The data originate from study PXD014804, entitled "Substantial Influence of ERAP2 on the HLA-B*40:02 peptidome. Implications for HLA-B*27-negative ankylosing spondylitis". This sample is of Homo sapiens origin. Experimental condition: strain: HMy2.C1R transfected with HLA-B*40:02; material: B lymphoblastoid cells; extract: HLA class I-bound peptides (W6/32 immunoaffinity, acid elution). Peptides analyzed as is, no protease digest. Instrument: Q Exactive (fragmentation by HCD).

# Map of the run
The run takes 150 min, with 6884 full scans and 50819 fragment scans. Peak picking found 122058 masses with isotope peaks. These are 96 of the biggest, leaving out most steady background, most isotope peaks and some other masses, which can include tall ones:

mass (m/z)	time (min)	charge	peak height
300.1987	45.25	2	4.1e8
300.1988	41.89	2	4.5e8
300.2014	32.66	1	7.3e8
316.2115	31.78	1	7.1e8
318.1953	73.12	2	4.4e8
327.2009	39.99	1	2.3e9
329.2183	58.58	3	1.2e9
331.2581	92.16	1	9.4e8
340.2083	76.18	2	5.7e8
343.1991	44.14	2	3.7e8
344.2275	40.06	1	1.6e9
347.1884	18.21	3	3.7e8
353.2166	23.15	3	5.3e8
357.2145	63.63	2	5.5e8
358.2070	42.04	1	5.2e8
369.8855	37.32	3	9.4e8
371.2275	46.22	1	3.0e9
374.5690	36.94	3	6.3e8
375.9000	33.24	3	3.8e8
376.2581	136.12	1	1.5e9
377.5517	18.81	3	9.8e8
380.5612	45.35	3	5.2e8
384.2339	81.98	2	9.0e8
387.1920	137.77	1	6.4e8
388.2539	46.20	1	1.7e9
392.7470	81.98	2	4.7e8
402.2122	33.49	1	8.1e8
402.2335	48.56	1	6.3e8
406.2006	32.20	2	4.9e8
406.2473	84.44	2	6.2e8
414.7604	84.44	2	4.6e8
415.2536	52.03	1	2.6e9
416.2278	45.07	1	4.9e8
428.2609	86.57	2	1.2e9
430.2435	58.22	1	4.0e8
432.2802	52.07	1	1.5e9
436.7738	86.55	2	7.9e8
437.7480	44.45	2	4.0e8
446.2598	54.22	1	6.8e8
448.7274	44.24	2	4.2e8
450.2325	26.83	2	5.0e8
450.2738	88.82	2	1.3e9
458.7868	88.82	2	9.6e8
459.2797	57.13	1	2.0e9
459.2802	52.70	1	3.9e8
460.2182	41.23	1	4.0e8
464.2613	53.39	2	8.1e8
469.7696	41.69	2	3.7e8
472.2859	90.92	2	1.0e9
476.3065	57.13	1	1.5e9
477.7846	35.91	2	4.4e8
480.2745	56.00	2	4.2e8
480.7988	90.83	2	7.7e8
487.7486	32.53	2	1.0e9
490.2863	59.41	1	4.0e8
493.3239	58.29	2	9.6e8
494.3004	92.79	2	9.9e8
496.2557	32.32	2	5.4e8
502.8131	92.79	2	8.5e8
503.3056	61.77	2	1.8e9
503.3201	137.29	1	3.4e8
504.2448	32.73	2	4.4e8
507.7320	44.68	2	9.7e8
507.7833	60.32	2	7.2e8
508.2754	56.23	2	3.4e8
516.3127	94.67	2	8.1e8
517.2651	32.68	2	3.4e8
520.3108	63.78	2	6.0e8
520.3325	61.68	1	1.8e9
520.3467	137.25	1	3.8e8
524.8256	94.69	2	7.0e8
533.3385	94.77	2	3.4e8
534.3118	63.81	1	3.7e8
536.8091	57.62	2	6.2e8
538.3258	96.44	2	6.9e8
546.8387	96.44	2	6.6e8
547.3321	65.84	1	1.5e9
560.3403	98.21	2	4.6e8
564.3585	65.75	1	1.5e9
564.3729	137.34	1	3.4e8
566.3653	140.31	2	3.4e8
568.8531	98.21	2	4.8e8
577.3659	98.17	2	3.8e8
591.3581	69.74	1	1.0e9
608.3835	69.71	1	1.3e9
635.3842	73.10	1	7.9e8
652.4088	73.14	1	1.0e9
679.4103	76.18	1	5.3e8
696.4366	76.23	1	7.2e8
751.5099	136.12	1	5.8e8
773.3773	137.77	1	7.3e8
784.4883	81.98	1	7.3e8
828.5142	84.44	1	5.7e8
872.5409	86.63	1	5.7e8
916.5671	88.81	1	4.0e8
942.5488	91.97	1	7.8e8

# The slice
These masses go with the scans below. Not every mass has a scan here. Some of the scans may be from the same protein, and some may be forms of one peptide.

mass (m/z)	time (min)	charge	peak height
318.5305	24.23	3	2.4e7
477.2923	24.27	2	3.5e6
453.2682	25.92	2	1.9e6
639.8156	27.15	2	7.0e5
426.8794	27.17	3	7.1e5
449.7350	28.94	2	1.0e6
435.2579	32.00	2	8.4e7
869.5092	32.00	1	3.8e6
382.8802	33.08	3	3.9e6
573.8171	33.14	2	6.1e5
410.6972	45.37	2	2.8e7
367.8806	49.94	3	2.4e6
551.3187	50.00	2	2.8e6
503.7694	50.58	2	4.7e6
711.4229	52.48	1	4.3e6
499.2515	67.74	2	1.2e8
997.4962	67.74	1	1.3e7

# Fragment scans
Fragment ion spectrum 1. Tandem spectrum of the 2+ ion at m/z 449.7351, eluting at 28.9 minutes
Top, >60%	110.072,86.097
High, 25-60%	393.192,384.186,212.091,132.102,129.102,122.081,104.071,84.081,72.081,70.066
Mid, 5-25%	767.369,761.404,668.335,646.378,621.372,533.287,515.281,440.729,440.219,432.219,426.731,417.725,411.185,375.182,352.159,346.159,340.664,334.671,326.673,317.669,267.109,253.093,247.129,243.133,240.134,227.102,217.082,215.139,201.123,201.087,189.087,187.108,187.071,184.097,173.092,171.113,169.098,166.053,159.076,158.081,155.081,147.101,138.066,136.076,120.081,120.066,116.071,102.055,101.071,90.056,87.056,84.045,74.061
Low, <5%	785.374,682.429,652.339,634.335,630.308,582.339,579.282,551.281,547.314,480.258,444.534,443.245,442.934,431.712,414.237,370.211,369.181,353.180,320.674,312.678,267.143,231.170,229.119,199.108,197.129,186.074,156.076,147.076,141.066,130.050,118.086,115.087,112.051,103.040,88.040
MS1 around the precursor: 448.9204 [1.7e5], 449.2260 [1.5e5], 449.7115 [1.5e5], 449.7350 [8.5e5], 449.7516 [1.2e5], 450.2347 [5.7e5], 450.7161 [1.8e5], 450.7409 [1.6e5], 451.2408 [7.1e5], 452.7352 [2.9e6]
Fragment ions: L/I immonium = 86.097 | H immonium = 110.072 | K-NH3 immonium = 84.081 | V immonium = 72.081 | b7++ = 384.186 | y1 = 132.102 | b2 = 253.093 | p-H2O++ = 440.729 | y2 = 247.129 | T immonium = 74.061 | y7 = 761.404 | b7-H2O++ = 375.182 | b6-H2O++ = 317.669 | y6 = 646.378 | b6++ = 326.673 | b5-H2O = 533.287 | b3 = 352.159 | b7 = 767.369 | b6 = 652.339 | int DVKA = 414.237 | D immonium = 88.040 | b4 = 480.258 | b6-H2O = 634.335 | b5-H2O++ = 267.143 | y2-H2O = 229.119 | y5 = 547.314
Possible sequences: {"HDVKATDL": "near certain, 98%"}
Protein: Proton-coupled zinc antiporter SLC30A9, mitochondrial (SLC30A9, Q6PML9)

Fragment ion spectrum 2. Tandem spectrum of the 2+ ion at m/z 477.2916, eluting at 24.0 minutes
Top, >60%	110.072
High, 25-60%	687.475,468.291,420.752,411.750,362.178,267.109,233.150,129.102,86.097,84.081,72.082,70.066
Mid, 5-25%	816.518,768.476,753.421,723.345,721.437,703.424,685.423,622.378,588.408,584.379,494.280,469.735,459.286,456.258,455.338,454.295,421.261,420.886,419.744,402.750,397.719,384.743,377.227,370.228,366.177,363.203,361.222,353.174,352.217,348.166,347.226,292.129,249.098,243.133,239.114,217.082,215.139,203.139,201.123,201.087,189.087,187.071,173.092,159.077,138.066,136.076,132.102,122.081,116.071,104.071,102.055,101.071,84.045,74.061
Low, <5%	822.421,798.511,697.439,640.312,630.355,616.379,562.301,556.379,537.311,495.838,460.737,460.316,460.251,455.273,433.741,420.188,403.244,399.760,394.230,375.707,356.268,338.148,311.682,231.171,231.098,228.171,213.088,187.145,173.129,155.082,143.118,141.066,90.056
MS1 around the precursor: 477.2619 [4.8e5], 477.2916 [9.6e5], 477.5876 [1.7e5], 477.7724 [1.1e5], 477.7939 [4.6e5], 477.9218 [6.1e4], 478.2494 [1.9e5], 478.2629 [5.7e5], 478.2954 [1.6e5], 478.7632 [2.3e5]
Fragment ions: H immonium = 110.072 | L/I immonium = 86.097 | y2 = 233.150 | b2 = 267.109 | b7++ = 411.750 | V immonium = 72.082 | K-NH3 immonium = 84.081 | y6 = 687.475 | p-H2O++ = 468.291 | b6++ = 361.222 | y1 = 132.102 | b6 = 721.437 | y7 = 816.518 | b6-H2O = 703.424 | E-H2O immonium = 84.045 | E immonium = 102.055 | a2 = 239.114 | T immonium = 74.061 | int VT = 201.123 | b2-H2O = 249.098 | b6-H2O++ = 352.217 | b3 = 366.177 | y5 = 588.408 | y2-H2O = 215.139 | b3-H2O = 348.166 | int VKK = 356.268 | y7-H2O++ = 399.760 | int VK = 228.171 | y4 = 460.316 | y7-H2O = 798.511 | int VT-CO = 173.129
Possible sequences: {"HEVKKVTL": "near certain, 99%"}
Protein: Apoptotic chromatin condensation inducer in the nucleus (ACIN1, Q9UKV3)

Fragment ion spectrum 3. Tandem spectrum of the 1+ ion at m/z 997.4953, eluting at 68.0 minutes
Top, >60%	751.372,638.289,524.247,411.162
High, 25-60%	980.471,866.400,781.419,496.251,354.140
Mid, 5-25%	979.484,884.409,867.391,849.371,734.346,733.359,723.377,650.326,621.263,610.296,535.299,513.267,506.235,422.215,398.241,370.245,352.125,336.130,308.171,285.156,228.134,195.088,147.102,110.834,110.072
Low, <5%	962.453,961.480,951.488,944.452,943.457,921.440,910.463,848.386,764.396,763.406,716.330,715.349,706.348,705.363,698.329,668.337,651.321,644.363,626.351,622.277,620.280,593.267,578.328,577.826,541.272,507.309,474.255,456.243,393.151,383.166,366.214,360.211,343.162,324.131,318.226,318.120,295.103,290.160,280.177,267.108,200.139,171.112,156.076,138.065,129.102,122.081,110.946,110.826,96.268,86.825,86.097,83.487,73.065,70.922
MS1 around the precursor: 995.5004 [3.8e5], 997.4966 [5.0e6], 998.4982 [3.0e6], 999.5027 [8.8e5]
Fragment ions: b7 = 751.372 | b5 = 524.247 | b6 = 638.289 | b4 = 411.162 | y7 = 781.419 | b8 = 866.400 | b3 = 354.140 | a5 = 496.251 | p-NH3 = 980.471 | a7 = 723.377 | p-H2O = 979.484 | H immonium = 110.072 | int GIN = 285.156 | int HGI = 308.171 | int HGIN = 422.215 | int HG = 195.088 | b7-H2O = 733.359 | int GINI = 398.241 | b7-NH3 = 734.346 | b6-NH3 = 621.263 | a6 = 610.296 | b8-NH3 = 849.371 | b5-H2O = 506.235 | int IN = 228.134 | b6-H2O = 620.280 | y7-NH3 = 764.396 | y6 = 644.363 | y7-H2O = 763.406 | b8-H2O = 848.386 | int NID = 343.162 | y6-H2O = 626.351 | a4 = 383.166 | int IN-CO = 200.139 | L/I immonium = 86.097 | y3 = 360.211 | y4 = 474.255 | b4-H2O = 393.151 | int GI = 171.112 | y4-H2O = 456.243 | int EH = 267.108 | y8 = 910.463 | int EHG = 324.131
Possible sequences: {"SEHGINIDL": "near certain, 99%"}
Protein: Protein SON (SON, P18583)

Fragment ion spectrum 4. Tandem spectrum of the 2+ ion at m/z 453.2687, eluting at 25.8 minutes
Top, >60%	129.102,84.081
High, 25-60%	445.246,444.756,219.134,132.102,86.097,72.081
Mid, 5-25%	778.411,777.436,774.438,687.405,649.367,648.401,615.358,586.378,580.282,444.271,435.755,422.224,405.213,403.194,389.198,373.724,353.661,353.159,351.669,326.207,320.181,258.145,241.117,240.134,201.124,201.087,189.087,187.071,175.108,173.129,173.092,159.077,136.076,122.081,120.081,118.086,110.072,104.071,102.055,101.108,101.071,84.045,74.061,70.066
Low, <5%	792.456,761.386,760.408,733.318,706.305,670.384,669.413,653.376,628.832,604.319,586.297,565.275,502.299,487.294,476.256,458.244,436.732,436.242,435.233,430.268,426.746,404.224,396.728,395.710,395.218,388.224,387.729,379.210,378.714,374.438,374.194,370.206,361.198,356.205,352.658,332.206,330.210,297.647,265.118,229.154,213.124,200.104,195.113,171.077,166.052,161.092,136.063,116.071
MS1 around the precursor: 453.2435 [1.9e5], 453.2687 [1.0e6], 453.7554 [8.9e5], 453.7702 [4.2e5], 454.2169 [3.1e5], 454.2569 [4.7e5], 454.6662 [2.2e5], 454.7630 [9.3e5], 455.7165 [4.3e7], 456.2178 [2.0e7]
Fragment ions: K-NH3 immonium = 84.081 | V immonium = 72.081 | L/I immonium = 86.097 | y2 = 219.134 | y1 = 132.102 | p-NH3++ = 444.756 | b2-H2O = 240.134 | T immonium = 74.061 | b6 = 687.405 | E-H2O immonium = 84.045 | y7 = 777.436 | y2-H2O = 201.124 | E immonium = 102.055 | b2 = 258.145 | a1 = 101.108 | y6 = 648.401 | p-H2O++ = 444.271 | y3 = 320.181 | b7 = 774.438 | b2-NH3 = 241.117 | int KTVT = 430.268 | b7-NH3++ = 379.210 | b4 = 487.294 | b7-H2O++ = 378.714 | b6-NH3 = 670.384 | y7-NH3 = 760.408
Possible sequences: {"KEKTVTSL": "near certain, 99%"}
Protein: WW domain-binding protein 4 (WBP4, O75554)

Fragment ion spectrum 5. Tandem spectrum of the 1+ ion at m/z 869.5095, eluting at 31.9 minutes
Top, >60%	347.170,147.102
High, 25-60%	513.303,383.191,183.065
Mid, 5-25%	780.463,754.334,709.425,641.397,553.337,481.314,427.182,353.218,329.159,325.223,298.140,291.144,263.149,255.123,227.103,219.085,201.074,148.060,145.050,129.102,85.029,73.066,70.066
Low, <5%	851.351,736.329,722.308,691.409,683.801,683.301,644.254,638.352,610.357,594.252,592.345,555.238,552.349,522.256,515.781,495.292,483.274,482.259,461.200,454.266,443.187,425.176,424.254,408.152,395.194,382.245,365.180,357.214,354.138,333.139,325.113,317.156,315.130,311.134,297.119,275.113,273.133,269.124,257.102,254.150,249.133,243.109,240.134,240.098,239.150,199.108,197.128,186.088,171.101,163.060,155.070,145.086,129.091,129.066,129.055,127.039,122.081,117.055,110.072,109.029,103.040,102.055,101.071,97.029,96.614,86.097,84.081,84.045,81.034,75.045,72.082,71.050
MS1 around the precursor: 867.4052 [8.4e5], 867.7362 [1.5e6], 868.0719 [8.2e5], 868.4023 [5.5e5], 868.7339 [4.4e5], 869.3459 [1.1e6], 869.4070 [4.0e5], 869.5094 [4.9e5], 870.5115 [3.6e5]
Fragment ions: y6 = 513.303 | b7 = 709.425 | y7 = 641.397 | b8 = 780.463 | P immonium = 70.066 | b5 = 553.337 | K-NH3 immonium = 84.081 | b6 = 610.357 | E-H2O immonium = 84.045 | E immonium = 102.055 | b7-H2O = 691.409 | b3 = 357.214 | b4 = 454.266 | V immonium = 72.082 | b6-H2O = 592.345
Possible sequences: {"VEKPVGVAA": "very likely, 90%"}
Protein: Genetic suppressor element 1 (GSE1, Q14687)

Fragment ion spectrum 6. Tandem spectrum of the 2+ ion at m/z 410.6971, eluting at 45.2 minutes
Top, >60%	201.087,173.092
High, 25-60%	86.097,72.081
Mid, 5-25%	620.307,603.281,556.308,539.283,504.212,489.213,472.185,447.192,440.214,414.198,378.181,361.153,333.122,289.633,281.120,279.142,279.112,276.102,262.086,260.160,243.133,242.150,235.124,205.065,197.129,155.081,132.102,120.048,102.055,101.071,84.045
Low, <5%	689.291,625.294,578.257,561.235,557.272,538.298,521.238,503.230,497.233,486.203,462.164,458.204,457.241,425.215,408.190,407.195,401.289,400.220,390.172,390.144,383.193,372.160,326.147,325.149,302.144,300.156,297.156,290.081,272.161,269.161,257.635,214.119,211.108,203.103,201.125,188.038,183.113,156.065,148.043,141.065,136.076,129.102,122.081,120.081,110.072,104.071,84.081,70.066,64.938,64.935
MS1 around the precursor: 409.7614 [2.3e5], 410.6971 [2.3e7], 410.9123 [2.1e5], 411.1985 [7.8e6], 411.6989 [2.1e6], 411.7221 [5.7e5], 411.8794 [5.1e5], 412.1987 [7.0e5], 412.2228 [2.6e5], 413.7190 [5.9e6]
Fragment ions: b2 = 201.087 | a2 = 173.092 | L/I immonium = 86.097 | V immonium = 72.081 | y1 = 132.102 | E immonium = 102.055 | y2-NH3 = 243.133 | Q immonium = 101.071 | int VGGM(+15.99) = 361.153 | E-H2O immonium = 84.045 | y2-H2O = 242.150 | int GGM(+15.99) = 262.086 | y2 = 260.160 | y6 = 620.307 | y5-NH3 = 504.212 | y6-NH3 = 603.281 | int GM(+15.99) = 205.065 | int M(+15.99)Q = 276.102 | b5 = 414.198 | y6-CH4SO = 556.308 | int GM(+15.99)Q = 333.122 | y4-NH3 = 447.192 | b6 = 561.235 | y3-NH3 = 390.172 | int VGG = 214.119 | int GGM(+15.99)Q = 390.144 | b3 = 300.156 | y3 = 407.195 | b6-CH4SO = 497.233 | y5 = 521.238 | b7 = 689.291 | y5-CH4SO = 457.241 | a3 = 272.161 | y4-CH4SO = 400.220 | b7-CH4SO = 625.294
Possible sequences: {"AEVGGM(+15.99)QL": "likely, 75%"}

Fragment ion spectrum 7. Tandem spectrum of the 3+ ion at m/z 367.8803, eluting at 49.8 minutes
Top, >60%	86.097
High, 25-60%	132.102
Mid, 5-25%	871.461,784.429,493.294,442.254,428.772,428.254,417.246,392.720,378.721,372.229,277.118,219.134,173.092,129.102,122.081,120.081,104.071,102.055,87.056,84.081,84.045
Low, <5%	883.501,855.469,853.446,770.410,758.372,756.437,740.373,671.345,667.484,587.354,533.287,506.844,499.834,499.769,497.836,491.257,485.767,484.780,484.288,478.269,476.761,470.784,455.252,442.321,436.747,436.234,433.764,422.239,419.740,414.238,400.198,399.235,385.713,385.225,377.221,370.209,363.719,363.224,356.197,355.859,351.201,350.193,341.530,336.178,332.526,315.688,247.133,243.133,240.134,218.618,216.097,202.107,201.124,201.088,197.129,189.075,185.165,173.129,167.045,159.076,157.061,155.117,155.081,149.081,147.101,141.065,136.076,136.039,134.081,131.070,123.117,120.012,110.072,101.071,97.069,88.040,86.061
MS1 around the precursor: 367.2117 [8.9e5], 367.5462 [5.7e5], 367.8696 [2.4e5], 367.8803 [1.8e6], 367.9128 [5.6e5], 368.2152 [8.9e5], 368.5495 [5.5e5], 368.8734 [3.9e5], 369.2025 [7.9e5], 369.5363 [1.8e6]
Fragment ions: L/I immonium = 86.097 | y1 = 132.102 | K-NH3 immonium = 84.081 | b7++ = 392.720 | y2 = 219.134 | b7 = 784.429 | b8++ = 442.254 | E immonium = 102.055 | E-H2O immonium = 84.045 | b9++ = 485.767 | b6 = 671.345 | a7 = 756.437 | y2-H2O = 201.124 | b9-H2O++ = 476.761 | y9-H2O++ = 478.269 | b6++ = 336.178 | b8 = 883.501 | b2-H2O = 240.134
Possible sequences: {"KEREGALVSL": "near certain, 99%"}
Protein: Transmembrane and coiled-coil domain-containing protein 6 (TMCO6, Q96DC7)

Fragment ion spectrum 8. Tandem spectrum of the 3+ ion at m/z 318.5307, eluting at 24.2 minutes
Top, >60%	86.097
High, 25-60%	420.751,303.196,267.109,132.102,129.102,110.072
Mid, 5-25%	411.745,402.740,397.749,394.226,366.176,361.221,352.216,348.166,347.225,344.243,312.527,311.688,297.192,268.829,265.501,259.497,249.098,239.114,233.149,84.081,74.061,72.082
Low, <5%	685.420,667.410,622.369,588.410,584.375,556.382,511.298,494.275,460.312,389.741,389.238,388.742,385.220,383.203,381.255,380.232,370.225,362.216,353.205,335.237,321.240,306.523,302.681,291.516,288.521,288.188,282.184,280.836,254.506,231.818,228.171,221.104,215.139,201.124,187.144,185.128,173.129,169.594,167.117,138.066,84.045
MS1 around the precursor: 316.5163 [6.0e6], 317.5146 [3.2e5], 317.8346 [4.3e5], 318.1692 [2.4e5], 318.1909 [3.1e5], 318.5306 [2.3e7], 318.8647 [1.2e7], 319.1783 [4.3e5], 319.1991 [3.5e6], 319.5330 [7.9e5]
The same neutral mass as scan 2, in a different charge state and at about the same time. The peaks in common include scan 2's b2, b3, b6++, b7++, y1, y2, y4 and y5.
Fragment ions: L/I immonium = 86.097 | y1 = 132.102 | H immonium = 110.072 | b2 = 267.109 | b7++ = 411.745 | V immonium = 72.082 | b6++ = 361.221 | p-H2O+++ = 312.527 | K-NH3 immonium = 84.081 | b7-H2O++ = 402.740 | b6-H2O++ = 352.216 | b5++ = 311.688 | b2-H2O = 249.098 | y6++ = 344.243 | a2 = 239.114 | T immonium = 74.061 | b3-H2O = 348.166 | y2 = 233.149 | b3 = 366.176 | y4 = 460.312 | y5 = 588.410 | b5-H2O++ = 302.681 | int VT = 201.124 | b5 = 622.369 | int VK = 228.171 | y2-H2O = 215.139 | b4 = 494.275 | E-H2O immonium = 84.045 | int VT-CO = 173.129 | y6-H2O++ = 335.237
Possible sequences: {"HEVKKVTL": "near certain, 99%"}
Protein: Apoptotic chromatin condensation inducer in the nucleus (ACIN1, Q9UKV3)

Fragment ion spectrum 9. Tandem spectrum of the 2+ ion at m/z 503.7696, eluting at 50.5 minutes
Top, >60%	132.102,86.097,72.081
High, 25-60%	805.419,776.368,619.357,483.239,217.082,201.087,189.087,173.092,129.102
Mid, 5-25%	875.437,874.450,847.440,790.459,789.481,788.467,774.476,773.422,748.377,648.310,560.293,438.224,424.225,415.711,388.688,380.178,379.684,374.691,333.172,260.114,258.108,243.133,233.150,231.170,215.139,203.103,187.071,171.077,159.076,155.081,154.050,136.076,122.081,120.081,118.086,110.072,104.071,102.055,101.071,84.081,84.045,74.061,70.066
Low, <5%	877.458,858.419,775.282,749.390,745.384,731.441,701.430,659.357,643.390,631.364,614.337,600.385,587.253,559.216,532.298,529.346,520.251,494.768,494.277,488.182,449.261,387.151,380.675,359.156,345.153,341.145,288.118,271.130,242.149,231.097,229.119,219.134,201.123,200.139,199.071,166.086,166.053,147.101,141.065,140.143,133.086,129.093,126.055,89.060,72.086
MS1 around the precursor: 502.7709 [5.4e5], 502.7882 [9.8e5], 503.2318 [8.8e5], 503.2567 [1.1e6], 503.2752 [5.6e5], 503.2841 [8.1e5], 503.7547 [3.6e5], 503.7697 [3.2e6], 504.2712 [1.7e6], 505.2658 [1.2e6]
Fragment ions: L/I immonium = 86.097 | V immonium = 72.081 | y1 = 132.102 | b2 = 217.082 | b6 = 776.368 | a2 = 189.087 | y6 = 790.459 | E immonium = 102.055 | E-H2O immonium = 84.045 | b7 = 875.437 | b6++ = 388.688 | F immonium = 120.081 | Q immonium = 101.071 | y2 = 231.170 | int FRQQ = 560.293 | a6 = 748.377 | b5 = 648.310 | a7 = 847.440 | b6-H2O++ = 379.684 | b7++ = 438.224 | b6-NH3++ = 380.178 | b4 = 520.251 | y5 = 643.390 | b7-NH3 = 858.419 | b2-H2O = 199.071 | p-H2O++ = 494.768
Possible sequences: {"SEFRQQVL": "near certain, 99%"}
Protein: Genetic suppressor element 1 (GSE1, Q14687)
Likely co-fragmented peptide: AEGEPRYAL (2+), giving b2 = 201.087 | b3 = 258.108 | b4 = 387.151 | y5 = 619.357 | y7 = 805.419

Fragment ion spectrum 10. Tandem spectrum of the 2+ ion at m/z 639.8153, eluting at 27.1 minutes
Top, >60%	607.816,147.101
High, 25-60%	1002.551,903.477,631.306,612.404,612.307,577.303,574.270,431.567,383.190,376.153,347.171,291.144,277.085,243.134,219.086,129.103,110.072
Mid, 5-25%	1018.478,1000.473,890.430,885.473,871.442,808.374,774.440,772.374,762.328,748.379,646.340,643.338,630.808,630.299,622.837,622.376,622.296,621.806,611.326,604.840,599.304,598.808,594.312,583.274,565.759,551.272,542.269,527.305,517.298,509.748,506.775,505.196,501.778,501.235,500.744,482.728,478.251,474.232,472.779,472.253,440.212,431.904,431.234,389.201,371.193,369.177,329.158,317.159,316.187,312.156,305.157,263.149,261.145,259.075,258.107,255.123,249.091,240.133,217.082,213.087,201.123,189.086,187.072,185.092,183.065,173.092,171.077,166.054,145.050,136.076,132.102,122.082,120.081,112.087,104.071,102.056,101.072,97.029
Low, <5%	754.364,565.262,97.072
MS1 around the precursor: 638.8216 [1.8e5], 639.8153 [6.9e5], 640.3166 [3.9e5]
Fragment ions: p-CH4SO++ = 607.816 | b2 = 277.085 | b3 = 376.153 | b9++ = 574.270 | y2-H2O = 243.134 | p-NH3++ = 631.306 | y8 = 1002.551 | y7 = 903.477 | b3-CH4SO = 312.156 | p-H2O++ = 630.808 | y1 = 132.102 | a2 = 249.091 | y6 = 774.440 | b8++ = 509.748 | b7 = 890.430 | b8-H2O++ = 500.744 | y5 = 646.340 | b2-H2O = 259.075 | y4 = 517.298 | E immonium = 102.056 | b2-CH4SO = 213.087 | b8 = 1018.478 | Q immonium = 101.072 | b4 = 505.196 | y8++ = 501.778 | y3 = 389.201 | y3-H2O = 371.193 | b6 = 762.328 | y2 = 261.145 | b8-NH3++ = 501.235 | b9-NH3++ = 565.759 | b8-H2O = 1000.473 | y7-H2O = 885.473 | b9-H2O++ = 565.262
Possible sequences: {"M(+15.99)EVEKEKQEL": "near certain, 99%"}
Protein: Nucleoprotein TPR (TPR, P12270)

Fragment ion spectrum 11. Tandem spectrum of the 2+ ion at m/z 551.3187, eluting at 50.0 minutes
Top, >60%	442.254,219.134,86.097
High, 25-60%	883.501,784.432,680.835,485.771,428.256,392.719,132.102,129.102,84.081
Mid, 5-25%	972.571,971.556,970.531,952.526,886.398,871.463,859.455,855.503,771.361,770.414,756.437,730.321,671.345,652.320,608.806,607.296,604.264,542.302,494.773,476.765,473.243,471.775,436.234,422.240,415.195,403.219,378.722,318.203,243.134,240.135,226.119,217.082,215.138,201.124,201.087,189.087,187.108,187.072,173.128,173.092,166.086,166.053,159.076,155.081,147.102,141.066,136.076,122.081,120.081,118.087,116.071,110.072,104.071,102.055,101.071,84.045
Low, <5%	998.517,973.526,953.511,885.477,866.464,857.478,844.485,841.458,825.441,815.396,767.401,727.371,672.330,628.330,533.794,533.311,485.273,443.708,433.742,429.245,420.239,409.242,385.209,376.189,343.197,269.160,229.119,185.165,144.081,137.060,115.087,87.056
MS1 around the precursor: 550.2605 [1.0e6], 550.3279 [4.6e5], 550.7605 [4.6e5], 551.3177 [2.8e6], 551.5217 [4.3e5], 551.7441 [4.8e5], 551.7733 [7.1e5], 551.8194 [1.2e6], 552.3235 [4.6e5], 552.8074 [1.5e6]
The same neutral mass as scan 7, at another charge and at about the same time. The peaks in common include scan 7's b6, b7, b7++, b8, b8++, b9++, y1 and y2.
Fragment ions: L/I immonium = 86.097 | y2 = 219.134 | b8++ = 442.254 | b8 = 883.501 | b7 = 784.432 | y1 = 132.102 | K-NH3 immonium = 84.081 | b7++ = 392.719 | b9++ = 485.771 | a8 = 855.503 | E immonium = 102.055 | int VS = 187.108 | E-H2O immonium = 84.045 | y2-H2O = 201.124 | int EG = 187.072 | int EG-CO = 159.076 | b9-H2O++ = 476.765 | int ERE = 415.195 | b6 = 671.345 | a7 = 756.437 | b9 = 970.531 | b2-H2O = 240.135 | b9-H2O = 952.526 | y3 = 318.203 | b7-NH3 = 767.401 | y9 = 973.526 | y8 = 844.485 | b8-NH3++ = 433.742 | b9-NH3 = 953.511
Possible sequences: {"KEREGALVSL": "near certain, 99%"}
Protein: Transmembrane and coiled-coil domain-containing protein 6 (TMCO6, Q96DC7)

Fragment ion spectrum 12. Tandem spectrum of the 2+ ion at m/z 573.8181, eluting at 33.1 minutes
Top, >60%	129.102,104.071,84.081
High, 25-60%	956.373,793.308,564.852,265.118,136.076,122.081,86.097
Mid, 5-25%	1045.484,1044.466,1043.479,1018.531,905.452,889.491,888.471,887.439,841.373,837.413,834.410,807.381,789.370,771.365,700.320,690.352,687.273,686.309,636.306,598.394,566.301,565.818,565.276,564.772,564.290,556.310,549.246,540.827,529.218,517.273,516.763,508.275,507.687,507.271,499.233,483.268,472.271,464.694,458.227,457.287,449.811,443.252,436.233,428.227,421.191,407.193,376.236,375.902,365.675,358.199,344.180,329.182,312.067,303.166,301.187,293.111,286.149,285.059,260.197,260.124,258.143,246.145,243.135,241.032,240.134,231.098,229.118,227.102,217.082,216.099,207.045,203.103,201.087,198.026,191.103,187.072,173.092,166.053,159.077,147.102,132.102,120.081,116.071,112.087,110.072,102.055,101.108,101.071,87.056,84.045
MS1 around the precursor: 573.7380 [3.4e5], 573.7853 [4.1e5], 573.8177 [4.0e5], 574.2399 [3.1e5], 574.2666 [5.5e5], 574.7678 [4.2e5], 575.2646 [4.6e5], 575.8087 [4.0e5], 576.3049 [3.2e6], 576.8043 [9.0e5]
Fragment ions: K-NH3 immonium = 84.081 | L/I immonium = 86.097 | y7 = 889.491 | y8 = 1018.531 | b2-H2O = 240.134 | b8++ = 508.275 | y1 = 132.102 | E-H2O immonium = 84.045 | E immonium = 102.055 | y3-NH3 = 358.199 | F immonium = 120.081 | b7 = 887.439 | y2 = 260.197 | b2 = 258.143 | a1 = 101.108 | R-NH3 immonium = 112.087 | N immonium = 87.056
Possible sequences: {"KEFNRPDKL": "very likely, 95%"}
Protein: Zinc finger protein 341 (ZNF341, Q9BYN7)

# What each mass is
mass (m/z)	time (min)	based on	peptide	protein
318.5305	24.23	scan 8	HEVKKVTL	ACIN1
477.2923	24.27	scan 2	HEVKKVTL	ACIN1
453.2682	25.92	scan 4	KEKTVTSL	WBP4
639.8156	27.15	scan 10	M(+15.99)EVEKEKQEL	TPR
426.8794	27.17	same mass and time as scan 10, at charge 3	M(+15.99)EVEKEKQEL	TPR
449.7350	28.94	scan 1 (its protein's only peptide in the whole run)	HDVKATDL	SLC30A9 (rests on one peptide)
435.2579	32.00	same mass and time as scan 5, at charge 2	VEKPVGVAA	GSE1
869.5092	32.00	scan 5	VEKPVGVAA	GSE1
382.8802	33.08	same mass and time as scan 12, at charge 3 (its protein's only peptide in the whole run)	KEFNRPDKL	ZNF341 (rests on one peptide)
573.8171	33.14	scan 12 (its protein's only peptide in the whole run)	KEFNRPDKL	ZNF341 (rests on one peptide)
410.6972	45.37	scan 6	AEVGGM(+15.99)QL (uncertain)	-
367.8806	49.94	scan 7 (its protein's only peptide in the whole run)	KEREGALVSL	TMCO6 (rests on one peptide)
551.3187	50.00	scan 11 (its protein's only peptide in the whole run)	KEREGALVSL	TMCO6 (rests on one peptide)
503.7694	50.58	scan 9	SEFRQQVL	GSE1
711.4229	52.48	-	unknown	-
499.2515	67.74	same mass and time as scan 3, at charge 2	SEHGINIDL	SON
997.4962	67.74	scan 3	SEHGINIDL	SON

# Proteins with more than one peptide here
- Scans 5 and 9: 2 peptides of Genetic suppressor element 1 (GSE1, Q14687). These scans cover residues 516-523 and 930-938 of its 1217 residues.